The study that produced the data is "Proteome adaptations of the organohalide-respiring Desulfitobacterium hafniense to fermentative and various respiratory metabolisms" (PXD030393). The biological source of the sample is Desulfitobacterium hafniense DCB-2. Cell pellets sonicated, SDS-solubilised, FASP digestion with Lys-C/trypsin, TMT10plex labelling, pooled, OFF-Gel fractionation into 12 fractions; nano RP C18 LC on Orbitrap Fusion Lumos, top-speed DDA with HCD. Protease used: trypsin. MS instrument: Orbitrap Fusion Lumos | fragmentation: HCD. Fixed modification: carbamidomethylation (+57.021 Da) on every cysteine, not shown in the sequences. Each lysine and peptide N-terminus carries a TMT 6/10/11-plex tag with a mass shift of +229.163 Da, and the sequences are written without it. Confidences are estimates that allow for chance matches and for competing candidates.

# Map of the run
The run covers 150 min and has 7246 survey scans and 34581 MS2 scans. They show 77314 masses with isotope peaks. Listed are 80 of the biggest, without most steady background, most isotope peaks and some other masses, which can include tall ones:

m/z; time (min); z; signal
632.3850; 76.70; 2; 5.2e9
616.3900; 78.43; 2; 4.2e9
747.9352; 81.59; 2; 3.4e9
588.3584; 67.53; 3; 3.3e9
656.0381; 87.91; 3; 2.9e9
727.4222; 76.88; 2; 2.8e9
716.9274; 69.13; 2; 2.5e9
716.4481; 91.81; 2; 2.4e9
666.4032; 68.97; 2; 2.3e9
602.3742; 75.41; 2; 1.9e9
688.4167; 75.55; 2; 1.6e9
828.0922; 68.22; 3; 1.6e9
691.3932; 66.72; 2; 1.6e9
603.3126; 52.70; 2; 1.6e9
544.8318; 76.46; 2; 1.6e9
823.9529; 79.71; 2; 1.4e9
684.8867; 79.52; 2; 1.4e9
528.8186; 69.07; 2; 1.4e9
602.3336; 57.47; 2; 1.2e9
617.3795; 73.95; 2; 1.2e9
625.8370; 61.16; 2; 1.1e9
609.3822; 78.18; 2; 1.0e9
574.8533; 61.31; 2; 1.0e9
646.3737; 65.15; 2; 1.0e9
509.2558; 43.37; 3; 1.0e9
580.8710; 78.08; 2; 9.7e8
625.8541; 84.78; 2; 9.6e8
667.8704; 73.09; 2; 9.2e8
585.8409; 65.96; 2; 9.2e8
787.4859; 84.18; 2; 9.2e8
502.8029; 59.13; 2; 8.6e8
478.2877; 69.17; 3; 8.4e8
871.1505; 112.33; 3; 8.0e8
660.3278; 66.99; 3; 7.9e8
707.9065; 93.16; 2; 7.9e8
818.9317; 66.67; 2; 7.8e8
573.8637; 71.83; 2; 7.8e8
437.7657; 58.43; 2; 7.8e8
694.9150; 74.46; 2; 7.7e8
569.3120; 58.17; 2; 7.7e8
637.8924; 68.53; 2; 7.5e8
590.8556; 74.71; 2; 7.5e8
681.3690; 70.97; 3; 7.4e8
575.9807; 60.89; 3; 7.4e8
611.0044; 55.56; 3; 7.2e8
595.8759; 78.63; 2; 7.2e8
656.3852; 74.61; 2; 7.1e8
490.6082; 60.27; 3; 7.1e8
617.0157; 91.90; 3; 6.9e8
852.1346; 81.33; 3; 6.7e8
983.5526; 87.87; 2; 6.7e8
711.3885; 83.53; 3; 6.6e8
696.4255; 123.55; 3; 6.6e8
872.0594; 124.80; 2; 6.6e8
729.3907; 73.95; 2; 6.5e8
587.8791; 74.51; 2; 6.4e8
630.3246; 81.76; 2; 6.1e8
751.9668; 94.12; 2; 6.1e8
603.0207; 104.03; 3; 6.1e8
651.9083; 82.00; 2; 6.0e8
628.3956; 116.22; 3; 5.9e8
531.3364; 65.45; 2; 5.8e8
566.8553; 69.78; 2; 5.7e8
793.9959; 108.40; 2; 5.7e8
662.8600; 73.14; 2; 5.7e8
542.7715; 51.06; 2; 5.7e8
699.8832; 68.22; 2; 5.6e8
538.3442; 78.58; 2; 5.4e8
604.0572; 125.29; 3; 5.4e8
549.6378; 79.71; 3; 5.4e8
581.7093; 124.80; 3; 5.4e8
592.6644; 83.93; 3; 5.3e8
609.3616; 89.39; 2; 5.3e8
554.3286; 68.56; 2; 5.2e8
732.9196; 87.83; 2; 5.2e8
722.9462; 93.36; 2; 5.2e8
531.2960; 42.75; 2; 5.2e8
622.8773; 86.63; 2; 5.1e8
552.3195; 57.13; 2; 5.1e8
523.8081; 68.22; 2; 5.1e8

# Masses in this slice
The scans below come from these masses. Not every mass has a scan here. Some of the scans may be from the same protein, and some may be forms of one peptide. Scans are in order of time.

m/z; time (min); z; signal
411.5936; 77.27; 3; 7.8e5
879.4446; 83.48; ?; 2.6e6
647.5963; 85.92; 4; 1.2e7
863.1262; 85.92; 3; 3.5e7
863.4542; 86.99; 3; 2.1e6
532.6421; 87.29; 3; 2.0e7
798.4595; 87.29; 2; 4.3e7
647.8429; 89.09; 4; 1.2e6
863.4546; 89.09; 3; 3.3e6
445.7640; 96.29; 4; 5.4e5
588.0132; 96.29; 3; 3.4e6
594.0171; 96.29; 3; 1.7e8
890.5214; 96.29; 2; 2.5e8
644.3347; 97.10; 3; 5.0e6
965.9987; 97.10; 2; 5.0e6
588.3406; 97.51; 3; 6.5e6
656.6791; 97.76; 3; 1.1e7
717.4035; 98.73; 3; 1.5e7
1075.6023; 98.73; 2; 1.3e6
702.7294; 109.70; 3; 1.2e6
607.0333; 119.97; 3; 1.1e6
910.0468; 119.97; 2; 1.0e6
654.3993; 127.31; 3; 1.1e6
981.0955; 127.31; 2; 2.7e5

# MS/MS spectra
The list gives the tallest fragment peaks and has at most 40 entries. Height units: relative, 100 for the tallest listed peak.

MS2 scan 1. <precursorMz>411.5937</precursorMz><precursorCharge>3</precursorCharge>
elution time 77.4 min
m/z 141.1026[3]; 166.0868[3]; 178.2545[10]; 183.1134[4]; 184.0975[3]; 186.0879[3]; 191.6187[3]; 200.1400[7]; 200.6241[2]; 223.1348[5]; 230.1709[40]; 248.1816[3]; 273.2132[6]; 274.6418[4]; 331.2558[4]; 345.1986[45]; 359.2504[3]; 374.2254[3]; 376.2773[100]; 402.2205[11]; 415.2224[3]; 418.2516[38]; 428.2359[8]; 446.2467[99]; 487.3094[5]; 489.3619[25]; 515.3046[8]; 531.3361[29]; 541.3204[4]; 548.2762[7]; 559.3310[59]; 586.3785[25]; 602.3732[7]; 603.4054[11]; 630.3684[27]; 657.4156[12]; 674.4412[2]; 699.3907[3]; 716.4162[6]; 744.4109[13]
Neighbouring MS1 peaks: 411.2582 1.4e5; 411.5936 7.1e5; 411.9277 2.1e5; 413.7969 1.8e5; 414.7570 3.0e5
Interpretation: DTLANLK, 0.98
Annotation:
  376.2773 y1
  489.3619 y2
  603.4054 y3
  674.4412 y4
  345.1986 b1
  446.2467 b2
  559.3310 b3
  630.3684 b4
  744.4109 b5
  359.2504 y1-NH3
  586.3785 y3-NH3
  657.4156 y4-NH3
  428.2359 b2-H2O
  541.3204 b3-H2O
  418.2516 a2
  531.3361 a3
  602.3732 a4
  716.4162 a5
  186.0879 internal-AN
  230.1709 cleaved tag

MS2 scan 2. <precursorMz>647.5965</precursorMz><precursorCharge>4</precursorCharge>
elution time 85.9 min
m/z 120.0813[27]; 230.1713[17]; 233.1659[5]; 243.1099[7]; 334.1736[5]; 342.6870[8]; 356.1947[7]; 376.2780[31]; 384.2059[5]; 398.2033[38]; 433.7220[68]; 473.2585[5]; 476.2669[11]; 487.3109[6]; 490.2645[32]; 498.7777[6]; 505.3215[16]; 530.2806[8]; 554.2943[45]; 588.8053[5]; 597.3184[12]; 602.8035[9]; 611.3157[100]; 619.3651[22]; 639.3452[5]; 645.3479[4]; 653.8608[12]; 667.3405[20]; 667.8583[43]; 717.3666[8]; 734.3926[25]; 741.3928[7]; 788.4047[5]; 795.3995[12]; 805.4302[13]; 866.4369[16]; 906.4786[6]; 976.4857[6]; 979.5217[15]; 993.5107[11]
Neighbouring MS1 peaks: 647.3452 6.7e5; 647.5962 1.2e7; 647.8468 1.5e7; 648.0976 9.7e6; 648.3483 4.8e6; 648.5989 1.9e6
Interpretation: NEGHQAIQNIFISTADNEK, 0.99
Annotation:
  376.2780 y1
  505.3215 y2
  619.3651 y3
  734.3926 y4
  805.4302 y5
  906.4786 y6
  993.5107 y7
  473.2585 b2
  530.2806 b3
  667.3405 b4
  334.1736 b4^2
  795.3995 b5
  398.2033 b5^2
  866.4369 b6
  433.7220 b6^2
  979.5217 b7
  490.2645 b7^2
  554.2943 b8^2
  611.3157 b9^2
  667.8583 b10^2
  741.3928 b11^2
  487.3109 y2-H2O
  717.3666 y4-NH3
  788.4047 y5-NH3
  976.4857 y7-NH3
  602.8035 b9-NH3^2
  639.3452 a4
  243.1099 internal-QN
  356.1947 internal-IQN
  120.0813 Imm-F
  230.1713 cleaved tag

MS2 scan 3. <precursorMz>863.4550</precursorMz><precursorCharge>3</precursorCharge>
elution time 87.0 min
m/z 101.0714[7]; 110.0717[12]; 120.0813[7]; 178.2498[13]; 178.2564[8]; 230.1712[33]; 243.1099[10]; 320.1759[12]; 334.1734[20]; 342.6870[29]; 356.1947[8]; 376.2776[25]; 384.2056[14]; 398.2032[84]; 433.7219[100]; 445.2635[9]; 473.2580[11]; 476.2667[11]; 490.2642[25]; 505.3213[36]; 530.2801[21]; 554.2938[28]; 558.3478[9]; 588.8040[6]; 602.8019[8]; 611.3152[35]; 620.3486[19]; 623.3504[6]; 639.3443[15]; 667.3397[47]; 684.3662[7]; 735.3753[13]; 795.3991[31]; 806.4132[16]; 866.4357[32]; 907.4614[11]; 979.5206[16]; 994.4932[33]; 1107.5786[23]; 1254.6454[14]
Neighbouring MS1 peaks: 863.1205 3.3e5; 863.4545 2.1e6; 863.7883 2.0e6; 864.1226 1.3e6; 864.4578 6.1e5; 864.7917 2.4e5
Against scan 2, the neutral mass is about 0.99 Da heavier. Shared peaks include that scan's b6, b6^2, b7, b7^2, b8^2, b9^2, y1 and y2. Moved by the same mass: scan 2's y3 to 620.3486, y4 to 735.3753, y5 to 806.4132, y6 to 907.4614, y7 to 994.4932.
Interpretation: NEGHQAIQNIFISTADN[+0.9840]EK, 0.99
Annotation:
  376.2776 y1
  505.3213 y2
  620.3486 y3
  735.3753 y4
  806.4132 y5
  907.4614 y6
  994.4932 y7
  1254.6454 y9
  684.3662 y10^2
  473.2580 b2
  530.2801 b3
  667.3397 b4
  334.1734 b4^2
  795.3991 b5
  398.2032 b5^2
  866.4357 b6
  433.7219 b6^2
  979.5206 b7
  490.2642 b7^2
  1107.5786 b8
  554.2938 b8^2
  611.3152 b9^2
  602.8019 b9-NH3^2
  445.2635 a2
  639.3443 a4
  243.1099 internal-QN
  356.1947 internal-IQN
  101.0714 Imm-Q
  110.0717 Imm-H
  120.0813 Imm-F
  230.1712 cleaved tag

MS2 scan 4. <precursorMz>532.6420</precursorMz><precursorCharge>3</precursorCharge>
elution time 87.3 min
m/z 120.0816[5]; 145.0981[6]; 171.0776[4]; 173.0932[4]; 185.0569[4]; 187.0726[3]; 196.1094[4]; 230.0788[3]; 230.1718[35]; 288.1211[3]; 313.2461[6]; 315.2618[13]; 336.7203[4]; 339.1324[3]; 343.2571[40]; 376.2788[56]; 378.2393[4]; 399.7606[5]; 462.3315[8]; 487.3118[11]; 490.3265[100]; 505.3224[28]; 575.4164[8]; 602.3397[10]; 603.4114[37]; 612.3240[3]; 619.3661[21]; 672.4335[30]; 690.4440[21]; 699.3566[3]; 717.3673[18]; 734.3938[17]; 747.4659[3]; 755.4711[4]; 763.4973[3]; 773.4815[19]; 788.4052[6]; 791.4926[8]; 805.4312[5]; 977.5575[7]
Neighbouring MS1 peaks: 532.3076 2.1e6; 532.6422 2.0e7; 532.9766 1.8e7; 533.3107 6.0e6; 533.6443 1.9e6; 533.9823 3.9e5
Against scan 2, the neutral mass is about 991.45 Da lighter. Recurring here: scan 2's y1, y2, y3, y4 and y5.
Interpretation: IFISTADNEK, 0.99
Annotation:
  376.2788 y1
  505.3224 y2
  619.3661 y3
  734.3938 y4
  805.4312 y5
  343.2571 b1
  490.3265 b2
  603.4114 b3
  690.4440 b4
  791.4926 b5
  977.5575 b7
  487.3118 y2-H2O
  602.3397 y3-NH3
  717.3673 y4-NH3
  788.4052 y5-NH3
  672.4335 b4-H2O
  773.4815 b5-H2O
  315.2618 a1
  462.3315 a2
  575.4164 a3
  763.4973 a5
  145.0981 internal-TA-CO
  173.0932 internal-TA
  187.0726 internal-AD
  230.0788 internal-DN
  288.1211 internal-TAD
  120.0816 Imm-F
  230.1718 cleaved tag

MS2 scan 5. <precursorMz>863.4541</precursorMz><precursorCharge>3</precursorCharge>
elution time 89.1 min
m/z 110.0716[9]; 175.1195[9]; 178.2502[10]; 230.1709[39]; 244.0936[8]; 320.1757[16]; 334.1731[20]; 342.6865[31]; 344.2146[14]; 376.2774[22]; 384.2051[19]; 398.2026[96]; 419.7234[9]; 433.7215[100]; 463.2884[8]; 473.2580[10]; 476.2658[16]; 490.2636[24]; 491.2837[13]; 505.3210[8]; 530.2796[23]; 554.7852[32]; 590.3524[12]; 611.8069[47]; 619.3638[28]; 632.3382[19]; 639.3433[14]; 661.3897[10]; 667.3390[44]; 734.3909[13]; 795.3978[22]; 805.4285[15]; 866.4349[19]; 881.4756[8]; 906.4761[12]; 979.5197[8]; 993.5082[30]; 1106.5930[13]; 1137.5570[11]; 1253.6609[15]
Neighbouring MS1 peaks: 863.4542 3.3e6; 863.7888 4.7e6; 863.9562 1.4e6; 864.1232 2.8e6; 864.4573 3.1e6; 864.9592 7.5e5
The same precursor as scan 3, but 2 min later. A modification may sit on another residue here, which would move the fragments between the two sites. The peaks in common include scan 3's b5, b5^2, b6, b6^2, b7, b7^2, y1 and y2.
Interpretation: NEGHQAIQ[+0.9840]NIFISTADNEK, 0.90; alternatively NEGHQAIQN[+0.9840]IFISTADNEK, 0.05
Annotation (first sequence):
  376.2774 y1
  505.3210 y2
  619.3638 y3
  734.3909 y4
  805.4285 y5
  906.4761 y6
  993.5082 y7
  1106.5930 y8
  1253.6609 y9
  344.2146 b1
  473.2580 b2
  530.2796 b3
  667.3390 b4
  334.1731 b4^2
  795.3978 b5
  398.2026 b5^2
  866.4349 b6
  433.7215 b6^2
  979.5197 b7
  490.2636 b7^2
  554.7852 b8^2
  611.8069 b9^2
  639.3433 a4
  244.0936 internal-Q[+0.9840]N
  110.0716 Imm-H
  230.1709 cleaved tag

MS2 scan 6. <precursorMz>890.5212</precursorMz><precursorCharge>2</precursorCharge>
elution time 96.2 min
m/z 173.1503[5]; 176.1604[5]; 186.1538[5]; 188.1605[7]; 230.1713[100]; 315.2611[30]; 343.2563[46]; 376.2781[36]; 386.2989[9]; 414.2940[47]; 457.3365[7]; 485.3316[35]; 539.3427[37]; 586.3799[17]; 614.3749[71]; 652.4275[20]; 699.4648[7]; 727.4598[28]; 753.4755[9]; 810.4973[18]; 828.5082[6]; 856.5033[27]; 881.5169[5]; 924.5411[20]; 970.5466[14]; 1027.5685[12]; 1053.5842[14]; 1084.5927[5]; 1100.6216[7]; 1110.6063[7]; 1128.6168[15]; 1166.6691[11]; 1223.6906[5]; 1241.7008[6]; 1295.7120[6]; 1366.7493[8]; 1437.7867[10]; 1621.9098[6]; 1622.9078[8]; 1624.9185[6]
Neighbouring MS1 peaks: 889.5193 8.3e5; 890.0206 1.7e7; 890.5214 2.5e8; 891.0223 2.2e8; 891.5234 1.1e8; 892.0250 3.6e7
Interpretation: LAAELENGTLYK, 0.99
Annotation:
  376.2781 y1
  539.3427 y2
  652.4275 y3
  753.4755 y4
  810.4973 y5
  924.5411 y6
  1053.5842 y7
  1166.6691 y8
  1295.7120 y9
  1366.7493 y10
  1437.7867 y11
  343.2563 b1
  414.2940 b2
  485.3316 b3
  614.3749 b4
  727.4598 b5
  856.5033 b6
  970.5466 b7
  1027.5685 b8
  1128.6168 b9
  1241.7008 b10
  1110.6063 b9-H2O
  1223.6906 b10-H2O
  315.2611 a1
  386.2989 a2
  457.3365 a3
  586.3799 a4
  699.4648 a5
  828.5082 a6
  1100.6216 a9
  881.5169 parent-H2O^2
  230.1713 cleaved tag

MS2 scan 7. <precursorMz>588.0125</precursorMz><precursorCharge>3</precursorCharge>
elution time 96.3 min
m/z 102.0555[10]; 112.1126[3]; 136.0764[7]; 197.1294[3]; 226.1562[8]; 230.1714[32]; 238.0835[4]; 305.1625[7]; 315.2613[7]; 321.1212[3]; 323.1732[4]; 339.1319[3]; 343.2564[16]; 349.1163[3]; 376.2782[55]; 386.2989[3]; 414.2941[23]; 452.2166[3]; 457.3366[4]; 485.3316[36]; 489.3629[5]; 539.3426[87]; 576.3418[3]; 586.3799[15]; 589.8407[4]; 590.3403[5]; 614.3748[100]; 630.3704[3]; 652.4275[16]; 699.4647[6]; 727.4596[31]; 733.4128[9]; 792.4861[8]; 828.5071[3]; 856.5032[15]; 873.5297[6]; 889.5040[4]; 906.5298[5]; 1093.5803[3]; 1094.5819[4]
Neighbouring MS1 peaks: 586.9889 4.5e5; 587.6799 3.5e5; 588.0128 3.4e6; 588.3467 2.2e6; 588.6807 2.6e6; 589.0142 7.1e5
Relative to scan 6, this peptide measures about 18.01 Da lighter. Shared peaks include that scan's b2, b3, b4, b5, b6, y1, y2 and y3. Moved by the same mass: scan 6's y5 to 792.4861, y6 to 906.5298.
Interpretation: LAAELENGT[-18.0106]LYK, 0.85
Annotation:
  376.2782 y1
  539.3426 y2
  652.4275 y3
  792.4861 y5
  906.5298 y6
  343.2564 b1
  414.2941 b2
  485.3316 b3
  614.3748 b4
  727.4596 b5
  856.5032 b6
  889.5040 y6-NH3
  1093.5803 b9-NH3
  315.2613 a1
  386.2989 a2
  457.3366 a3
  586.3799 a4
  699.4647 a5
  828.5071 a6
  197.1294 internal-T[-18.0106]L
  102.0555 Imm-E
  136.0764 Imm-Y
  230.1714 cleaved tag
  1094.5819 b9-NH3 iso1

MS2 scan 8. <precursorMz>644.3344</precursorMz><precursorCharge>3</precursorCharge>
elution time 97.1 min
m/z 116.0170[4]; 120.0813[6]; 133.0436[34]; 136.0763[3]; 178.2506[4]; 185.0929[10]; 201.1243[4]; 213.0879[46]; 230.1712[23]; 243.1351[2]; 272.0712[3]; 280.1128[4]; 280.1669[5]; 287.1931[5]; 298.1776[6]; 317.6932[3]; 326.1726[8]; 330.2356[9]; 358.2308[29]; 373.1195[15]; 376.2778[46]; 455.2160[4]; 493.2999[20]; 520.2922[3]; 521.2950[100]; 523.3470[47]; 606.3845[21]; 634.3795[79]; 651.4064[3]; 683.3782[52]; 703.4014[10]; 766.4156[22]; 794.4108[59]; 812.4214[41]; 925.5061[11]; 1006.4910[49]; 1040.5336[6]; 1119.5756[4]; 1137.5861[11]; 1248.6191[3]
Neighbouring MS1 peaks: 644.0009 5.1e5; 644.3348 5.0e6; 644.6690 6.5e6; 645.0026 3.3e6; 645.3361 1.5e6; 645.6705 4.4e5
Interpretation: GAYICPDIECFK, 0.99
Annotation:
  376.2778 y1
  523.3470 y2
  683.3782 y3
  812.4214 y4
  925.5061 y5
  1040.5336 y6
  1137.5861 y7
  287.1931 b1
  358.2308 b2
  521.2950 b3
  634.3795 b4
  794.4108 b5
  1006.4910 b7
  1119.5756 b8
  1248.6191 b9
  330.2356 a2
  493.2999 a3
  606.3845 a4
  766.4156 a5
  185.0929 internal-PD-CO
  213.0879 internal-PD
  243.1351 internal-IE
  326.1726 internal-PDI
  373.1195 internal-CPD
  455.2160 internal-PDIE
  120.0813 Imm-F
  133.0436 Imm-C(cam)
  136.0763 Imm-Y
  230.1712 cleaved tag

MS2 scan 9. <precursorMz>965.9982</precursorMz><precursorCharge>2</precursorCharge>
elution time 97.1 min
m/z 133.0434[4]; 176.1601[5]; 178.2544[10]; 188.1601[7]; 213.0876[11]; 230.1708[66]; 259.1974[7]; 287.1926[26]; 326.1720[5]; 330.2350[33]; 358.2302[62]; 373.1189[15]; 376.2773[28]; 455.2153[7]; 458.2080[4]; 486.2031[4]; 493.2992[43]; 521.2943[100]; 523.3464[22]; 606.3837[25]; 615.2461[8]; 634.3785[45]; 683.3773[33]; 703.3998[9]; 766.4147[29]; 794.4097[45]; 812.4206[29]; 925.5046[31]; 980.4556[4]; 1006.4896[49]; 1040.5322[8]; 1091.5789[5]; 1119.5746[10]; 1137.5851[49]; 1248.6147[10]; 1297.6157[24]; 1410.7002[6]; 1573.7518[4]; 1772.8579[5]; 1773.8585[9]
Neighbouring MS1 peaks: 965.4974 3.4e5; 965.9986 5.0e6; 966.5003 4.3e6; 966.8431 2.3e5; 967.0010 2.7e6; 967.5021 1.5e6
Same neutral mass as scan 8, in a different charge state and at about the same time. Recurring here: that scan's b9, y1, y2, y3, y4, y5, y6 and y7.
Interpretation: GAYICPDIECFK, 0.99
Annotation:
  376.2773 y1
  523.3464 y2
  683.3773 y3
  812.4206 y4
  925.5046 y5
  1040.5322 y6
  1137.5851 y7
  1297.6157 y8
  1410.7002 y9
  1573.7518 y10
  287.1926 b1
  358.2302 b2
  521.2943 b3
  634.3785 b4
  794.4097 b5
  1006.4896 b7
  1119.5746 b8
  1248.6147 b9
  259.1974 a1
  330.2350 a2
  493.2992 a3
  606.3837 a4
  766.4147 a5
  1091.5789 a8
  213.0876 internal-PD
  326.1720 internal-PDI
  373.1189 internal-CPD
  455.2153 internal-PDIE
  486.2031 internal-ICPD
  615.2461 internal-PDIEC
  133.0434 Imm-C(cam)
  230.1708 cleaved tag

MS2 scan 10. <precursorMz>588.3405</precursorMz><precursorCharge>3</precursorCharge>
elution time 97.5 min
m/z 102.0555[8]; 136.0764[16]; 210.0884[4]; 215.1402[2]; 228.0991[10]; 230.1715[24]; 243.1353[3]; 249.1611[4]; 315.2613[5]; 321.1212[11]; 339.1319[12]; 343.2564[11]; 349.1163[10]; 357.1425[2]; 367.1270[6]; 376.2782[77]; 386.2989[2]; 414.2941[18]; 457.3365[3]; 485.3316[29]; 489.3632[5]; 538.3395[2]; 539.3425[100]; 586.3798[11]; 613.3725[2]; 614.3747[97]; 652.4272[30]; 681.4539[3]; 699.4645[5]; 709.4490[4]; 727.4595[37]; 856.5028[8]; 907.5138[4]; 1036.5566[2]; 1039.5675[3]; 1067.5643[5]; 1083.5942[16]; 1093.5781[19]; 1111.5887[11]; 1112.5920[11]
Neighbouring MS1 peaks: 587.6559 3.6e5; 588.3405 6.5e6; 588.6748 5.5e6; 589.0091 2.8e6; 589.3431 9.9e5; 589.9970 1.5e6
Compared with scan 6, the neutral mass is about 17.03 Da lighter. Shared peaks include scan 6's b2, b3, b4, b5, b6, y1, y2 and y3. Moved by the same mass: that scan's b9 to 1111.5887, y6 to 907.5138, y7 to 1036.5566.
Interpretation: LAAELEN[-17.0265]GTLYK, 0.70
Annotation:
  376.2782 y1
  539.3425 y2
  652.4272 y3
  907.5138 y6
  1036.5566 y7
  343.2564 b1
  414.2941 b2
  485.3316 b3
  614.3747 b4
  727.4595 b5
  856.5028 b6
  1111.5887 b9
  709.4490 b5-H2O
  1093.5781 b9-H2O
  315.2613 a1
  386.2989 a2
  457.3365 a3
  586.3798 a4
  699.4645 a5
  1083.5942 a9
  215.1402 internal-TL
  243.1353 internal-EL
  102.0555 Imm-E
  136.0764 Imm-Y
  230.1715 cleaved tag
  1112.5920 b9 iso1

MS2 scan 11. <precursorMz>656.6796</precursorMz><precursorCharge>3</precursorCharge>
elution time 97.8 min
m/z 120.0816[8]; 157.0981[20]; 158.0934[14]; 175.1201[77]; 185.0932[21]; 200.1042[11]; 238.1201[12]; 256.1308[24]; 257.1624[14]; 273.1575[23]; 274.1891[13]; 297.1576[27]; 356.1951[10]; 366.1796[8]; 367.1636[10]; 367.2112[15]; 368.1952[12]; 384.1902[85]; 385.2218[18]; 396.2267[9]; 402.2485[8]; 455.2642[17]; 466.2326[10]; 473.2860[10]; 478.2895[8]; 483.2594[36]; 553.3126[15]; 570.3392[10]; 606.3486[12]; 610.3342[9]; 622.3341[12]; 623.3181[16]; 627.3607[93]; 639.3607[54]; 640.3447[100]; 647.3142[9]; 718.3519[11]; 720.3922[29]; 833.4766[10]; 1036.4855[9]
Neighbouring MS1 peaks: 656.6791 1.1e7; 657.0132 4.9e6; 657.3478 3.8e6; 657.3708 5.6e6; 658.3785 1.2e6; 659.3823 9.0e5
Interpretation: TFQNLVNGFAGESQAR, 0.99
Annotation:
  175.1201 y1
  647.3142 y6
  718.3519 y7
  1036.4855 y10
  478.2895 b2
  606.3486 b3
  720.3922 b4
  833.4766 b5
  158.0934 y1-NH3
  356.1951 internal-QNL
  455.2642 internal-QNLV
  120.0816 Imm-F

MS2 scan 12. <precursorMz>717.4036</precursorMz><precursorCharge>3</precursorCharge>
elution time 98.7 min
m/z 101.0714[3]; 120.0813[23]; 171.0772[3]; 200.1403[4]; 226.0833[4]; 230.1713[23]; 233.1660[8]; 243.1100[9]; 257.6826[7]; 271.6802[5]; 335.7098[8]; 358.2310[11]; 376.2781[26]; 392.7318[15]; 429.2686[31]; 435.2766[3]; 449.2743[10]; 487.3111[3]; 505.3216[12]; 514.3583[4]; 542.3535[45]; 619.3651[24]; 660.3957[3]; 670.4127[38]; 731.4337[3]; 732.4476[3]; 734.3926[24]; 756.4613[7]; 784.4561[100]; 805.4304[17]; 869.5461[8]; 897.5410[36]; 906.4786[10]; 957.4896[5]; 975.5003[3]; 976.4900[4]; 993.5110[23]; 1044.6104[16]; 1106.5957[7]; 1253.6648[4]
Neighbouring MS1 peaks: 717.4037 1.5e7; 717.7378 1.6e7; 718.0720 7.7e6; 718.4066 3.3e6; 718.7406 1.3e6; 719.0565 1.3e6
Relative to scan 2, the neutral mass is about 437.17 Da lighter. The peaks in common include scan 2's y1, y2, y3, y4, y5, y6 and y7. Moved by the same mass: scan 2's b5 to 358.2310 (b1 here), b6 to 429.2686 (b2 here), b7 to 542.3535 (b3 here).
Interpretation: QAIQNIFISTADNEK, 0.99
Annotation:
  376.2781 y1
  505.3216 y2
  619.3651 y3
  734.3926 y4
  805.4304 y5
  906.4786 y6
  993.5110 y7
  1106.5957 y8
  1253.6648 y9
  358.2310 b1
  429.2686 b2
  542.3535 b3
  670.4127 b4
  784.4561 b5
  897.5410 b6
  1044.6104 b7
  487.3111 y2-H2O
  975.5003 y7-H2O
  976.4900 y7-NH3
  514.3583 a3
  756.4613 a5
  869.5461 a6
  243.1100 internal-QN
  101.0714 Imm-Q
  120.0813 Imm-F
  230.1713 cleaved tag

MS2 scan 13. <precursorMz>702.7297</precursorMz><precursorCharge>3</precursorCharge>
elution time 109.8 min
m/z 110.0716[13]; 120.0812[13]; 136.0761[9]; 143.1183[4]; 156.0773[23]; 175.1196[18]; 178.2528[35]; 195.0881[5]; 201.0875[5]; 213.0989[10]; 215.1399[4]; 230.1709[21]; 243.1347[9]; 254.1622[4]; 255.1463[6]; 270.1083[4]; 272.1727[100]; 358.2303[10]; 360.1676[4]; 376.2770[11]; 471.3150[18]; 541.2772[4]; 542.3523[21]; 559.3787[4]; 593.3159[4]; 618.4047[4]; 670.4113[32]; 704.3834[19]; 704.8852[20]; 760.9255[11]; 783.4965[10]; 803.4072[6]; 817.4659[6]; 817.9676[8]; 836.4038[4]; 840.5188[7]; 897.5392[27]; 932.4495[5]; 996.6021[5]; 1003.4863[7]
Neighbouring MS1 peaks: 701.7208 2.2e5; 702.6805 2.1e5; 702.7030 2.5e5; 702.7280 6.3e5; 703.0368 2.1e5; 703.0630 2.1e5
Interpretation: unknown

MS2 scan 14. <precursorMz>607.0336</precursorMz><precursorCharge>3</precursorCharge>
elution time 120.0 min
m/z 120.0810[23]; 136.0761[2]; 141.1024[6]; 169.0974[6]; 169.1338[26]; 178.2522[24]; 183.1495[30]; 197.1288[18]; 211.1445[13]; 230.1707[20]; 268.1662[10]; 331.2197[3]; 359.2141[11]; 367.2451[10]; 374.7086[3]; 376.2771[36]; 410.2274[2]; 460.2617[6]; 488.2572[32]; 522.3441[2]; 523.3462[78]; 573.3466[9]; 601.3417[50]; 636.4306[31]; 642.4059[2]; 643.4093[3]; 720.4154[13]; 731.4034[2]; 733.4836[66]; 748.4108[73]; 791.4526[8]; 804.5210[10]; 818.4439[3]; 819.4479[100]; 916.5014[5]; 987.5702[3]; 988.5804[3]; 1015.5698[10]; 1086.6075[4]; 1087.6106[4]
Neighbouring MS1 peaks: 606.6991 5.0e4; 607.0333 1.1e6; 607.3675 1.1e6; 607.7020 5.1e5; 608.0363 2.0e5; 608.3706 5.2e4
Interpretation: EELFAPVAPLFK, 0.99
Annotation:
  376.2771 y1
  523.3462 y2
  636.4306 y3
  733.4836 y4
  367.2451 y4^2
  804.5210 y5
  359.2141 b1
  488.2572 b2
  601.3417 b3
  748.4108 b4
  819.4479 b5
  916.5014 b6
  1015.5698 b7
  1086.6075 b8
  331.2197 a1
  460.2617 a2
  573.3466 a3
  720.4154 a4
  791.4526 a5
  987.5702 a7
  141.1024 internal-AP-CO
  169.0974 internal-AP
  169.1338 internal-PV-CO
  183.1495 internal-PL-CO
  197.1288 internal-PV
  211.1445 internal-PL
  268.1662 internal-APV
  120.0810 Imm-F
  230.1707 cleaved tag
  988.5804 a7 iso1
  1087.6106 b8 iso1

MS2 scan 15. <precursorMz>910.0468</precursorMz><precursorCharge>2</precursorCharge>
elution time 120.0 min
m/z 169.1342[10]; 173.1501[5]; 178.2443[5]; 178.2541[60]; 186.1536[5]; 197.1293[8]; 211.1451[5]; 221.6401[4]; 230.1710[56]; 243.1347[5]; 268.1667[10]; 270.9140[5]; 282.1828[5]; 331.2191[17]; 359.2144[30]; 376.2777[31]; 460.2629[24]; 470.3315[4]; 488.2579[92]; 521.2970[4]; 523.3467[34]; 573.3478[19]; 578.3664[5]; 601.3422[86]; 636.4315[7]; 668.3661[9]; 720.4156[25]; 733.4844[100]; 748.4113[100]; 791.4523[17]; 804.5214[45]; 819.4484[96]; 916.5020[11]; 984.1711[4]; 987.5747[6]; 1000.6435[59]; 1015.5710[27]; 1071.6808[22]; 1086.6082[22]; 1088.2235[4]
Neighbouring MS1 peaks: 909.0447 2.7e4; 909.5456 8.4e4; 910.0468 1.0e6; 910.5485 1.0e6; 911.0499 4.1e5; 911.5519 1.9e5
Same neutral mass as scan 14, in a different charge state and at about the same time. The peaks in common include scan 14's b6, b7, b8, y1, y2, y3, y4 and y5.
Interpretation: EELFAPVAPLFK, 0.99
Annotation:
  376.2777 y1
  523.3467 y2
  636.4315 y3
  733.4844 y4
  804.5214 y5
  1000.6435 y7
  1071.6808 y8
  359.2144 b1
  488.2579 b2
  601.3422 b3
  748.4113 b4
  819.4484 b5
  916.5020 b6
  1015.5710 b7
  1086.6082 b8
  331.2191 a1
  460.2629 a2
  573.3478 a3
  720.4156 a4
  791.4523 a5
  987.5747 a7
  169.1342 internal-PV-CO
  197.1293 internal-PV
  211.1451 internal-PL
  243.1347 internal-EL
  268.1667 internal-APV
  282.1828 internal-APL
  230.1710 cleaved tag

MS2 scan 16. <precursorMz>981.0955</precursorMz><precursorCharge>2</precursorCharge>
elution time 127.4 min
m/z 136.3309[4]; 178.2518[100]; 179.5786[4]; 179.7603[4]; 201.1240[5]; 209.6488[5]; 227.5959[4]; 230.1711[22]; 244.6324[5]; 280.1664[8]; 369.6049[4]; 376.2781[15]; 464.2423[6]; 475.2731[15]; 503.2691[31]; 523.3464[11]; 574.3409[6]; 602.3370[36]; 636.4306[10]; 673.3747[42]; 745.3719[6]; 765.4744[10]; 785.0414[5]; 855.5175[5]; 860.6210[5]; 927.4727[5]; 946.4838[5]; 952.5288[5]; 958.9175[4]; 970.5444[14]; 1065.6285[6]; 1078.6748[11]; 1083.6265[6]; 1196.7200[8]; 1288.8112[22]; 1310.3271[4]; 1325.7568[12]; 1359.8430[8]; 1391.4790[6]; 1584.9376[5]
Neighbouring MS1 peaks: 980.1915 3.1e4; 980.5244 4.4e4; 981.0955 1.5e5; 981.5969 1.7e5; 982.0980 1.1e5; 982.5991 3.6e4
Interpretation: GSEVAPLSLIELFK, 0.99
Annotation:
  376.2781 y1
  523.3464 y2
  636.4306 y3
  765.4744 y4
  1078.6748 y7
  1288.8112 y9
  1359.8430 y10
  503.2691 b3
  602.3370 b4
  673.3747 b5
  970.5444 b8
  1083.6265 b9
  1196.7200 b10
  1325.7568 b11
  952.5288 b8-H2O
  475.2731 a3
  574.3409 a4
  201.1240 internal-LS
  230.1711 cleaved tag

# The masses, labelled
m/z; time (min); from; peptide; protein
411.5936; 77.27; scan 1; DTLANLK; Rubrerythrin (B8G1S6)
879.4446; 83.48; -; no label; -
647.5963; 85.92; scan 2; NEGHQAIQNIFISTADNEK; Rubrerythrin (B8G1S6)
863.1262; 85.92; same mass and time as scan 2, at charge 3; NEGHQAIQNIFISTADNEK; Rubrerythrin (B8G1S6)
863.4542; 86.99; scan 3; NEGHQAIQNIFISTADN[+0.9840]EK; Rubrerythrin (B8G1S6)
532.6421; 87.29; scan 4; IFISTADNEK; Rubrerythrin (B8G1S6)
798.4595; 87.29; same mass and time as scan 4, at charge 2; IFISTADNEK; Rubrerythrin (B8G1S6)
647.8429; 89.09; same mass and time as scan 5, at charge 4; NEGHQAIQ[+0.9840]NIFISTADNEK (site uncertain); Rubrerythrin (B8G1S6)
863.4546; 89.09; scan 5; NEGHQAIQ[+0.9840]NIFISTADNEK (site uncertain); Rubrerythrin (B8G1S6)
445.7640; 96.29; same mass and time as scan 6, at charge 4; LAAELENGTLYK; Rubrerythrin (B8G1S6)
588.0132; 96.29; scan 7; LAAELENGT[-18.0106]LYK; Rubrerythrin (B8G1S6)
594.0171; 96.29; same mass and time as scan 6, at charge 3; LAAELENGTLYK; Rubrerythrin (B8G1S6)
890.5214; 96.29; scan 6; LAAELENGTLYK; Rubrerythrin (B8G1S6)
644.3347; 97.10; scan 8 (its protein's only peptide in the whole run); GAYICPDIECFK; YlxR domain-containing protein (B8FR08) (rests on one peptide)
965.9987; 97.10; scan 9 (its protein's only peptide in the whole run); GAYICPDIECFK; YlxR domain-containing protein (B8FR08) (rests on one peptide)
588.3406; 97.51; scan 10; LAAELEN[-17.0265]GTLYK (uncertain); Rubrerythrin (B8G1S6), if the peptide is right
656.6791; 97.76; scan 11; TFQNLVNGFAGESQAR; Rubrerythrin (B8G1S6)
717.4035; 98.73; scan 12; QAIQNIFISTADNEK; Rubrerythrin (B8G1S6)
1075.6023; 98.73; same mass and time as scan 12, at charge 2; QAIQNIFISTADNEK; Rubrerythrin (B8G1S6)
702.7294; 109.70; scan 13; no label; -
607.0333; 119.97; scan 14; EELFAPVAPLFK; Aldehyde Dehydrogenase (B8FW48)
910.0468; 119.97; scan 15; EELFAPVAPLFK; Aldehyde Dehydrogenase (B8FW48)
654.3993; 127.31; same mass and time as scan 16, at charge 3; GSEVAPLSLIELFK; Aldehyde Dehydrogenase (B8FW48)
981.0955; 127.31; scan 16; GSEVAPLSLIELFK; Aldehyde Dehydrogenase (B8FW48)

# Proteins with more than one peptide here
- Scans 1, 2, 3, 4, 5, 6, 7, 11 and 12: 6 peptides of Rubrerythrin (Dhaf_0382, B8G1S6). These scans cover residues 8-23, 35-53, 86-92 and 141-152 of its 194 residues. Scan 10 may belong here too.
- Scans 14, 15 and 16: 2 peptides of Aldehyde Dehydrogenase (Dhaf_2634, B8FW48). These scans cover residues 177-190 and 382-393 of its 479 residues.